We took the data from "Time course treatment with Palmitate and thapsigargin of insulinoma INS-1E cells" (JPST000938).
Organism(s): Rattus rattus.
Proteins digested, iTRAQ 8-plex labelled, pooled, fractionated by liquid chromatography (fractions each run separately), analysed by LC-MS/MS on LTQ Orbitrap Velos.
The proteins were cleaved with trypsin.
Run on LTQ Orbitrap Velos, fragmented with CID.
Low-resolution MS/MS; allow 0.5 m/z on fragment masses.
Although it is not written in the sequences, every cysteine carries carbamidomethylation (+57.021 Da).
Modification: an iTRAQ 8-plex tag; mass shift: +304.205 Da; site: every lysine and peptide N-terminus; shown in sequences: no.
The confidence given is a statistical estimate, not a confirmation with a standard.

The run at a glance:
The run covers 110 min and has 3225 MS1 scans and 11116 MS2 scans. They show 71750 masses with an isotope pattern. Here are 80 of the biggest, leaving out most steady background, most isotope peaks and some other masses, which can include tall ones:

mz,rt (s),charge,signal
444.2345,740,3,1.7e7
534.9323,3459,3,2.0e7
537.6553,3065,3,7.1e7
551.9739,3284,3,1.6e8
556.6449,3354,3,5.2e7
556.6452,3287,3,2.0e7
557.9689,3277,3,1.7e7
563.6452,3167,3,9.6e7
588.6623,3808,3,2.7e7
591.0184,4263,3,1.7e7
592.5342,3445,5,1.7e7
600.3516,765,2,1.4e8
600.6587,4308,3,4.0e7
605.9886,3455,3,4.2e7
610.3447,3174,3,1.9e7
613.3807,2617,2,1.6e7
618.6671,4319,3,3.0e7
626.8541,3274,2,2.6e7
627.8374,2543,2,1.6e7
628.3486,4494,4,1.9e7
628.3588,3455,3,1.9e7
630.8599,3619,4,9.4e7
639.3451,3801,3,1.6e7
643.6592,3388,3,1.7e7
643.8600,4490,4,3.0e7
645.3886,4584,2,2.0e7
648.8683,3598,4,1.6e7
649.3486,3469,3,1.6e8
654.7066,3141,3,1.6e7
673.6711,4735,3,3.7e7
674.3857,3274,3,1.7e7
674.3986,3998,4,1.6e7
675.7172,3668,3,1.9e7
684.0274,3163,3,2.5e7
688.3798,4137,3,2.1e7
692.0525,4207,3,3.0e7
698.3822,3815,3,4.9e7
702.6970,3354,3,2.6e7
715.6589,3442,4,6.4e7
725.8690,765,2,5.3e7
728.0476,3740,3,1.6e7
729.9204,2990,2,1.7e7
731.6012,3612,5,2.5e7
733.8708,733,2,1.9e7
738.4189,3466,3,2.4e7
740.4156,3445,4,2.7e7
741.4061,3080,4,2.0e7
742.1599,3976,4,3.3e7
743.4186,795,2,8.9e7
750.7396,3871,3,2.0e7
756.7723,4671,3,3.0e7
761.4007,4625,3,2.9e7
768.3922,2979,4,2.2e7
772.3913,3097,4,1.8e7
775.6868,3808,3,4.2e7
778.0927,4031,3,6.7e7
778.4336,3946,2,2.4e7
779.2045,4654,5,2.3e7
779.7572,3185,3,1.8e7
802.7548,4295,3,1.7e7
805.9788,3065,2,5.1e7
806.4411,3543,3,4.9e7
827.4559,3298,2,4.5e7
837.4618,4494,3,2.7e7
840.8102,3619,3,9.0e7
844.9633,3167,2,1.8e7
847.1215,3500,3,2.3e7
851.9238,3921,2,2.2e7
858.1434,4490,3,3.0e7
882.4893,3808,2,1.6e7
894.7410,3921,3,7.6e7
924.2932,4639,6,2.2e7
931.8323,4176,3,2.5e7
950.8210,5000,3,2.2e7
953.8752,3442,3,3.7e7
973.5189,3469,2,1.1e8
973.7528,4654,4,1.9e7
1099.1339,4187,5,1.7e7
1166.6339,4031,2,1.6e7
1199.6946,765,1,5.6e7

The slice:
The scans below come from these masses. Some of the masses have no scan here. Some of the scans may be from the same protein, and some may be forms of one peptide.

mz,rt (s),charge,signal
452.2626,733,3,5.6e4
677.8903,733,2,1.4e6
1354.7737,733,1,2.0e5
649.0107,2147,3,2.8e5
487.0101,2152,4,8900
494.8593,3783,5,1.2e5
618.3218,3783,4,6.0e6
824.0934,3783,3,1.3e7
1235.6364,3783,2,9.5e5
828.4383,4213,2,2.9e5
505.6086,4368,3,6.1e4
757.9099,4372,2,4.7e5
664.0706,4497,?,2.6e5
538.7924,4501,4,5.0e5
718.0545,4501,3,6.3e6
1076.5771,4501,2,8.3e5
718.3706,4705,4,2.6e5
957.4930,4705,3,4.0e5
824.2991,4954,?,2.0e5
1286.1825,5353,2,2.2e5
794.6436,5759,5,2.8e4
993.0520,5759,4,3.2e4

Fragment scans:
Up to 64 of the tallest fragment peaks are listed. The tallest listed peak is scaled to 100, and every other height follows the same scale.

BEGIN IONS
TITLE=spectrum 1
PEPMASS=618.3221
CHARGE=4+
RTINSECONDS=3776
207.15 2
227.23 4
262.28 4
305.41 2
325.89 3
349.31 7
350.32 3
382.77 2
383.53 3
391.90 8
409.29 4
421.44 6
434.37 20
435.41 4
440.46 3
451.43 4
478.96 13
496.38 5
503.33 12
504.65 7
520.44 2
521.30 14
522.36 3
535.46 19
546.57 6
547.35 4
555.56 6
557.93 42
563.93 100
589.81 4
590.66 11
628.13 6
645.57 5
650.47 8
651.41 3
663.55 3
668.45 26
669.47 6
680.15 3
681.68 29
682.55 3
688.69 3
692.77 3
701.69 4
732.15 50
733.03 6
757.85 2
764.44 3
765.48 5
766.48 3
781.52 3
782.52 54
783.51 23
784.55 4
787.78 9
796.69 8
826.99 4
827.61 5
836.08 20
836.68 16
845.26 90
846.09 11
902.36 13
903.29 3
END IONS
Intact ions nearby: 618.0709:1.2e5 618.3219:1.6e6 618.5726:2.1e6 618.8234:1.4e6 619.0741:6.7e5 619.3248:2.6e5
Peak assignments:
409.29: y3
478.96: y5^2+
535.46: y6^2+
681.68: y8^2+
732.15: y9^2+
796.69: y10^2+
845.26: y11^2+
563.93: y11^3+
902.36: y12^2+
434.37: b1
521.30: b2
668.45: b3
782.52: b4
391.90: b4^2+
787.78: y10-H2O^2+
836.08: y11-H2O^2+
557.93: y11-H2O^3+
503.33: b2-H2O
650.47: b3-H2O
764.44: b4-H2O
765.48: b4-NH3
435.41: b1 13C
522.36: b2 13C
651.41: b3-H2O 13C
669.47: b3 13C
766.48: b4-NH3 13C
783.51: b4 13C
ID: ESFNPETYELDKSFR
Estimated confidence: 0.99

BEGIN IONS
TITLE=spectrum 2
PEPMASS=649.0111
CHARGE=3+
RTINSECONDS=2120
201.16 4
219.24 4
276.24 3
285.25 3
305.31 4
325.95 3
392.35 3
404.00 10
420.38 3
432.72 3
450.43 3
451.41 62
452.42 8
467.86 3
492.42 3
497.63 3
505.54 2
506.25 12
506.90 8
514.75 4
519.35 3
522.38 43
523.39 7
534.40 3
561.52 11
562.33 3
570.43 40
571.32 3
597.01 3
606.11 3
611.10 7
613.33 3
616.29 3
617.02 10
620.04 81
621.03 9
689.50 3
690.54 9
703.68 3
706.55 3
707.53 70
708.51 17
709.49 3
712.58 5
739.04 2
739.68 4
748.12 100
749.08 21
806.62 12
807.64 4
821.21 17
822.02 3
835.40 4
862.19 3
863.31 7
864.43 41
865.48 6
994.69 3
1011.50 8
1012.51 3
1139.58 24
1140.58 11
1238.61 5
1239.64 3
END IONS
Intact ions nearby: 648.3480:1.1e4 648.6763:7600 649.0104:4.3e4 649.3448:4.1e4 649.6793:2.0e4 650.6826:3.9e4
Peak assignments:
451.41: y1
522.38: y2
707.53: y4
806.62: y5
404.00: y5^2+
467.86: y6^2+
392.35: b1
864.43: b5
1011.50: b6
1139.58: b7
570.43: b7^2+
1238.61: b8
620.04: b8^2+
748.12: b11^2+
689.50: y4-H2O
690.54: y4-NH3
561.52: b7-H2O^2+
506.25: b2 or b6^2+
452.42: y1 13C
523.39: y2 13C
708.51: y4 13C
807.64: y5 13C
865.48: b5 13C
1012.51: b6 13C
1140.58: b7 13C
1239.64: b8 13C
ID: SNNEDFQVGQAK
Estimated confidence: 0.99

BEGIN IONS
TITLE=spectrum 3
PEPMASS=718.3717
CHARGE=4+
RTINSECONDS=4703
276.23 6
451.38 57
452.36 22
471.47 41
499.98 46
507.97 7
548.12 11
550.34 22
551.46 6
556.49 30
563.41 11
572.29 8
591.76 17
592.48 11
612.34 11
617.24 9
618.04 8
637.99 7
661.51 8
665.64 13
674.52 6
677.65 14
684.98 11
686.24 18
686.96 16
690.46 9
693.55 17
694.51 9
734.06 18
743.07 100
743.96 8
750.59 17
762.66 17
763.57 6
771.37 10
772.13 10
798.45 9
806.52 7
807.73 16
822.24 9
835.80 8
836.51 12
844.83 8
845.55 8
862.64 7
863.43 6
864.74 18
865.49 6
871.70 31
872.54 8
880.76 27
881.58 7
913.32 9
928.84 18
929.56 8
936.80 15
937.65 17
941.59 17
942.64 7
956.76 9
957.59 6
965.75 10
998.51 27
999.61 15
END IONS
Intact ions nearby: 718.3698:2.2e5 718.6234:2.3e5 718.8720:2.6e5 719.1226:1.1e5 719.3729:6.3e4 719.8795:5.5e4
Peak assignments:
451.38: y1
550.34: y2
941.59: y5
471.47: y5^2+
998.51: y6
499.98: y6^2+
556.49: y7^2+
665.64: y9^2+
750.59: y11^2+
807.73: y12^2+
864.74: y13^2+
612.34: b2
798.45: b4
743.07: b10^2+
771.37: b11^2+
880.76: b13^2+
965.75: b15^2+
734.06: b10-H2O^2+
871.70: b13-H2O^2+
551.46: y2 13C
942.64: y5 13C
999.61: y6 13C
ID: FCVSDTENNLGFALGPM(ox)FVK
Estimated confidence: 0.99

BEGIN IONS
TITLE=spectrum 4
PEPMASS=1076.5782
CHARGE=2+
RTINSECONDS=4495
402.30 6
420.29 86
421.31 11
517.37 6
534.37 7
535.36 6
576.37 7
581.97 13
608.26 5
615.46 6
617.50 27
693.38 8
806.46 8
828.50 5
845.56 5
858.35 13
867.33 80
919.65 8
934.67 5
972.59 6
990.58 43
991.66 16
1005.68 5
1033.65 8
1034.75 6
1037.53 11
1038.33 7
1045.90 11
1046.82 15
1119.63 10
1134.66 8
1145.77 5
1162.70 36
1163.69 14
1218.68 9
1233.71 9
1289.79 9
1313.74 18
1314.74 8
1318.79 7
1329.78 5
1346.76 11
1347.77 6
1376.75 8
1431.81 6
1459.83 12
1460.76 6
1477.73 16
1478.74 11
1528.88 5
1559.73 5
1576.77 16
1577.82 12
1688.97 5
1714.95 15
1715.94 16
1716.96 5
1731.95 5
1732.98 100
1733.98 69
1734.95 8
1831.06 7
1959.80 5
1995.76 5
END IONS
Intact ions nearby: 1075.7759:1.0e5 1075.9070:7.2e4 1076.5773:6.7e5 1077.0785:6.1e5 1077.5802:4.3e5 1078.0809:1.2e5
Peak assignments:
693.38: y7
806.46: y8
919.65: y9
990.58: y10
1119.63: y11
1218.68: y12
1289.79: y13
1376.75: y14
1477.73: y15
1576.77: y16
1732.98: y17
576.37: b2
934.67: b6
1033.65: b7
1162.70: b8
1233.71: b9
617.50: b9^2+
1346.76: b10
402.30: y4-H2O
517.37: y5-H2O
972.59: y10-H2O
845.56: b5-H2O
1145.77: b8-NH3
1329.78: b10-NH3
1528.88: b12-H2O
1005.68: a7
1134.66: a8
1318.79: a10
1431.81: a11
420.29: y4 or b1
867.33: y17^2+ or b14^2+
1459.83: b11 or y15-H2O
1714.95: b14-H2O or y17-H2O
991.66: y10 13C
1034.75: b7 13C
1163.69: b8 13C
1347.77: b10 13C
1478.74: y15 13C
1577.82: y16 13C
1733.98: y17 13C
ID: DRVTSAVEALLSADSASR
Estimated confidence: 0.99

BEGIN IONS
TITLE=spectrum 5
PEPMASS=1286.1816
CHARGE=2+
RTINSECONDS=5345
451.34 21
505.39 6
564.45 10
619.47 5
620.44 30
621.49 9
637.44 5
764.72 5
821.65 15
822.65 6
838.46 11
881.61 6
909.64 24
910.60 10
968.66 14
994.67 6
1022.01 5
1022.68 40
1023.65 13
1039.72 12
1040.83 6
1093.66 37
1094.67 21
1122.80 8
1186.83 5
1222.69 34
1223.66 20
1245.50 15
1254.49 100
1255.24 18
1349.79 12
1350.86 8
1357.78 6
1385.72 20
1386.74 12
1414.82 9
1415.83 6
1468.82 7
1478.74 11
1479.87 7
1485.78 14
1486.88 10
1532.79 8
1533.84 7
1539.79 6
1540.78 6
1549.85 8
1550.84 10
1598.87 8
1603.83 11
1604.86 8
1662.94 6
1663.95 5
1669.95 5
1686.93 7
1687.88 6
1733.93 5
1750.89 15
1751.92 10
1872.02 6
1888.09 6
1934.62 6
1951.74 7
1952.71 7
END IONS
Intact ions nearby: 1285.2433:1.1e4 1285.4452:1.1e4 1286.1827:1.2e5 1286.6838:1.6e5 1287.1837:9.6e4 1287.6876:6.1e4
Peak assignments: nothing assigned
ID: not identified

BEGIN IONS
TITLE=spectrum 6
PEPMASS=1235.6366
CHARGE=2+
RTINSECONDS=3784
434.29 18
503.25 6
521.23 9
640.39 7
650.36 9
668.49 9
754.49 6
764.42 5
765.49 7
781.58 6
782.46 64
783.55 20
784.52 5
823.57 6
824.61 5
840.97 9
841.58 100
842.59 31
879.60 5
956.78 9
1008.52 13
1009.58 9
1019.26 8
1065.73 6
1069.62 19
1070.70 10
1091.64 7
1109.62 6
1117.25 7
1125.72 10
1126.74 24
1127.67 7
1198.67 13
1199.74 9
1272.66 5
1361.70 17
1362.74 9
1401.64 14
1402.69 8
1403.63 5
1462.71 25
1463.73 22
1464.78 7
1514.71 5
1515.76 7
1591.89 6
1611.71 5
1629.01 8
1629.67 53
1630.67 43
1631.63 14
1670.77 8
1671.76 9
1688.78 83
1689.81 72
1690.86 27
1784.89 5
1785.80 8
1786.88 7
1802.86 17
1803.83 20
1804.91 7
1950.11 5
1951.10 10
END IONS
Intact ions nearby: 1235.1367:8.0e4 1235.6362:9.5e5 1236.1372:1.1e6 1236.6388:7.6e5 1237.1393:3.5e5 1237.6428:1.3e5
The same neutral mass as scan 1, in a different charge state and at about the same time. The peaks in common include scan 1's b1, b2, b3 and b4.
Peak assignments:
841.58: y4
1069.62: y6
1198.67: y7
1361.70: y8
1462.71: y9
1591.89: y10
1688.78: y11
1802.86: y12
1950.11: y13
1019.26: y14^2+
434.29: b1
521.23: b2
668.49: b3
782.46: b4
879.60: b5
1008.52: b6
1109.62: b7
1272.66: b8
1401.64: b9
1514.71: b10
1629.67: b11
823.57: y4-H2O
1670.77: y11-H2O
1784.89: y12-H2O
1785.80: y12-NH3
503.25: b2-H2O
650.36: b3-H2O
764.42: b4-H2O
765.49: b4-NH3
1091.64: b7-H2O
1611.71: b11-H2O
640.39: a3
754.49: a4
783.55: b4 13C
842.59: y4 13C
1009.58: b6 13C
1070.70: y6 13C
1199.74: y7 13C
1362.74: y8 13C
1402.69: b9 13C
1463.73: y9 13C
1630.67: b11 13C
1671.76: y11-H2O 13C
1689.81: y11 13C
1786.88: y12-NH3 13C
1803.83: y12 13C
ID: ESFNPETYELDKSFR
Estimated confidence: 0.99

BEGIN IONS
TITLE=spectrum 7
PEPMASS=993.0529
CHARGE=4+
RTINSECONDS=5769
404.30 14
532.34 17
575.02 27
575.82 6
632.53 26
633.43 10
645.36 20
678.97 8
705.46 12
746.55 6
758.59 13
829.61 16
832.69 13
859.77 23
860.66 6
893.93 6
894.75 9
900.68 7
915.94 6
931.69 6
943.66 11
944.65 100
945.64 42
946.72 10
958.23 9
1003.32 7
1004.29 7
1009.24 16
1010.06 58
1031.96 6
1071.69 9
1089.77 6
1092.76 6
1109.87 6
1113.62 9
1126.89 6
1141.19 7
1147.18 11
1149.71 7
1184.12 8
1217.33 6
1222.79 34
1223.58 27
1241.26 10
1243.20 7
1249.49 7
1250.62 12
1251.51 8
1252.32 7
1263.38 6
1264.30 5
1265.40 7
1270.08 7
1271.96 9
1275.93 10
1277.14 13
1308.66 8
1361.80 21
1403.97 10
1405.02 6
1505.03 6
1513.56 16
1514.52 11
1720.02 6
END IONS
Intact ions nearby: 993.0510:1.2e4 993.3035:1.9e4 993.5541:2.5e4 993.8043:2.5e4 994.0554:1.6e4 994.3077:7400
Peak assignments:
575.02: y10^2+
632.53: y11^2+
746.55: y13^2+
859.77: y15^2+
1031.96: y18^2+
832.69: y19^3+
1277.14: y20^2+
900.68: y21^3+
1513.56: y25^2+
1009.24: y25^3+
404.30: b1
532.34: b2
758.59: b4
829.61: b5
944.65: b6
1126.89: b16^2+
1361.80: y12-NH3
645.36: b3 or y17^3+
945.64: b6 13C
ID: VQLLADPTGAFGKETDLLLDDSLVSLFGNRR
Estimated confidence: 0.99

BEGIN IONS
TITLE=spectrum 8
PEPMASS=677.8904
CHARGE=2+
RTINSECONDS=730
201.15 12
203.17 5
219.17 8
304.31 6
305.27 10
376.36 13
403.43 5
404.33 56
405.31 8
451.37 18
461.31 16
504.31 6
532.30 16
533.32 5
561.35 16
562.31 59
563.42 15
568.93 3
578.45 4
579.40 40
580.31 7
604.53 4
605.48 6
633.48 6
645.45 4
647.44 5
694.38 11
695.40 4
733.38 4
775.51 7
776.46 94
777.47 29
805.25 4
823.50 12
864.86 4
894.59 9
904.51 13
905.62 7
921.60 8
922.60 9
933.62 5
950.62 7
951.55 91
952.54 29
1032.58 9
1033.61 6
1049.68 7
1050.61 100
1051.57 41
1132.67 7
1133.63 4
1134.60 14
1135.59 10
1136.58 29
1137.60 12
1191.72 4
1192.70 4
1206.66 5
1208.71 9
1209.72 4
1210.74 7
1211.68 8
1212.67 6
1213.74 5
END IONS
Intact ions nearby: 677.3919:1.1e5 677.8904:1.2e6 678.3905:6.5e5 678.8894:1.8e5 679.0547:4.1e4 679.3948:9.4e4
Peak assignments:
451.37: y1
579.40: y2
694.38: y3
823.50: y4
894.59: y5
951.55: y6
404.33: b1
461.31: b2
532.30: b3
776.46: b5
904.51: b6
561.35: y2-H2O
933.62: y6-H2O
376.36: a1
504.31: a3
633.48: a4
405.31: b1 13C
533.32: b3 13C
580.31: y2 13C
695.40: y3 13C
777.47: b5 13C
905.62: b6 13C
952.54: y6 13C
ID: VGAEDQK
Estimated confidence: 0.99

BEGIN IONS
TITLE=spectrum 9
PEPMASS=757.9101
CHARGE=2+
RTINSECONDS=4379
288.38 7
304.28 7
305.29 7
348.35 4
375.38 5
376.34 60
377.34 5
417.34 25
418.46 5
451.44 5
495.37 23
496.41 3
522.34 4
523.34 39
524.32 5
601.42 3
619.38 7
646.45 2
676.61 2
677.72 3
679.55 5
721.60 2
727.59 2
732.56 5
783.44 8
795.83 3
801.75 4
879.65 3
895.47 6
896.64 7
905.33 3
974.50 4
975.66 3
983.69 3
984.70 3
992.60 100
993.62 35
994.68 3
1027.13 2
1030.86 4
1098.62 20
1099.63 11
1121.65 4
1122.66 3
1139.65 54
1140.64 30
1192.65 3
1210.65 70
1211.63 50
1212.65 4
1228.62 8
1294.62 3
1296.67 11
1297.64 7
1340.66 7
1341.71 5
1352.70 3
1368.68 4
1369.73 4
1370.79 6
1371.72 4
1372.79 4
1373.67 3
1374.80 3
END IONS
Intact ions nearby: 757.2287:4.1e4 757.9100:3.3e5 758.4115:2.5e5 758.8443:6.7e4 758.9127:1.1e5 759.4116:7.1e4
Peak assignments:
304.28: y2
417.34: y3
619.38: y5
732.56: y6
895.47: y7
992.60: y8
1139.65: y9
376.34: b1
523.34: b2
783.44: b4
896.64: b5
983.69: b6
1098.62: b7
1340.66: b9
601.42: y5-H2O
974.50: y8-H2O
1121.65: y9-H2O
348.35: a1
495.37: a2
377.34: b1 13C
418.46: y3 13C
524.32: b2 13C
975.66: y8-H2O 13C
993.62: y8 13C
1099.63: b7 13C
1140.64: y9 13C
1341.71: b9 13C
ID: AFPYLSDLER
Estimated confidence: 0.99

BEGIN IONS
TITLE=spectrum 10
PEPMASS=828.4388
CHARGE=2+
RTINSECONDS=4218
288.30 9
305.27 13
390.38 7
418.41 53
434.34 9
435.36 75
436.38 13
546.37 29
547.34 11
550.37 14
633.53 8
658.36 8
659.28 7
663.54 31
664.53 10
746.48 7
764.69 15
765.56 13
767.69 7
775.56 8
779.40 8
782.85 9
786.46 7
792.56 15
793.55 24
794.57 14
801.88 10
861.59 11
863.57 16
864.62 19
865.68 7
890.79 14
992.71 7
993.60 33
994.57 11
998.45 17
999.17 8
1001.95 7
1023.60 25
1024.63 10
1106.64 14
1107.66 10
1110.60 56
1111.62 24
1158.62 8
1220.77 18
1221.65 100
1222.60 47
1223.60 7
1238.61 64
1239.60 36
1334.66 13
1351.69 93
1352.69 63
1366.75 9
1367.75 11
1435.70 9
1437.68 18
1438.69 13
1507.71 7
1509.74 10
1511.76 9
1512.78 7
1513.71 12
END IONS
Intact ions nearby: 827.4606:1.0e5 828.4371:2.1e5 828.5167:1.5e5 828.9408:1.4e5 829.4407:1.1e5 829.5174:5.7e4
Peak assignments:
435.36: y3
550.37: y4
663.54: y5
792.56: y6
863.57: y7
1023.60: y8
1110.60: y9
1238.61: y10
418.41: b1
546.37: b2
633.53: b3
793.55: b4
864.62: b5
993.60: b6
1106.64: b7
1221.65: b8
1334.66: b9
305.27: y2-NH3
1220.77: y10-H2O
390.38: a1
775.56: b4-H2O or y6-NH3
436.38: y3 13C
547.34: b2 13C
664.53: y5 13C
794.57: b4 13C
865.68: b5 13C
994.57: b6 13C
1024.63: y8 13C
1107.66: b7 13C
1111.62: y9 13C
1222.60: b8 13C
1239.60: y10 13C
ID: LQSCAEIDLFR
Estimated confidence: 0.99

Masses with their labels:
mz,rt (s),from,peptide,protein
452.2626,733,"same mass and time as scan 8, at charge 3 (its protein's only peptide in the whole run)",VGAEDQK,Dph5 (rests on one peptide)
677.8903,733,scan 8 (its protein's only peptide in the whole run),VGAEDQK,Dph5 (rests on one peptide)
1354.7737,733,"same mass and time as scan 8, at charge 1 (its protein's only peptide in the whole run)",VGAEDQK,Dph5 (rests on one peptide)
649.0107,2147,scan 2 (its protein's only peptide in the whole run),SNNEDFQVGQAK,Tkt (rests on one peptide)
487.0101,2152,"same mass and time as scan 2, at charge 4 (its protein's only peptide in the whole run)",SNNEDFQVGQAK,Tkt (rests on one peptide)
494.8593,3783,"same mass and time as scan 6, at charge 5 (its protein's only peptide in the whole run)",ESFNPETYELDKSFR,Sephs1 (rests on one peptide)
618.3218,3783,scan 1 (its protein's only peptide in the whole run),ESFNPETYELDKSFR,Sephs1 (rests on one peptide)
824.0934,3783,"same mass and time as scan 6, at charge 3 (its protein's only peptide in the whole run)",ESFNPETYELDKSFR,Sephs1 (rests on one peptide)
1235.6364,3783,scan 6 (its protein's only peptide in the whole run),ESFNPETYELDKSFR,Sephs1 (rests on one peptide)
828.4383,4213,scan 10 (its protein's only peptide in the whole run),LQSCAEIDLFR,Klhl26 (rests on one peptide)
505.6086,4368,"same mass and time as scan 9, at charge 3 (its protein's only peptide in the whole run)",AFPYLSDLER,Zfp524 (rests on one peptide)
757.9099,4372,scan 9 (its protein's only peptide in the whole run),AFPYLSDLER,Zfp524 (rests on one peptide)
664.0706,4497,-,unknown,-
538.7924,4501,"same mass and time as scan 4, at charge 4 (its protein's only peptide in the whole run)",DRVTSAVEALLSADSASR,Usp5 (rests on one peptide)
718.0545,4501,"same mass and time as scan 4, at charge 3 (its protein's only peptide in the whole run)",DRVTSAVEALLSADSASR,Usp5 (rests on one peptide)
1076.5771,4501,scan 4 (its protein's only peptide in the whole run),DRVTSAVEALLSADSASR,Usp5 (rests on one peptide)
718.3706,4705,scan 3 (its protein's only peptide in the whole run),FCVSDTENNLGFALGPM(ox)FVK,Ece1 (rests on one peptide)
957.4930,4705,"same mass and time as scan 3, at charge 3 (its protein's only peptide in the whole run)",FCVSDTENNLGFALGPM(ox)FVK,Ece1 (rests on one peptide)
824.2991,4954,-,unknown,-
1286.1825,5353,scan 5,unknown,-
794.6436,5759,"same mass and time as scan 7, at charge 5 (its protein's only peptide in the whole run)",VQLLADPTGAFGKETDLLLDDSLVSLFGNRR,Prdx5 (rests on one peptide)
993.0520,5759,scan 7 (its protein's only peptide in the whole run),VQLLADPTGAFGKETDLLLDDSLVSLFGNRR,Prdx5 (rests on one peptide)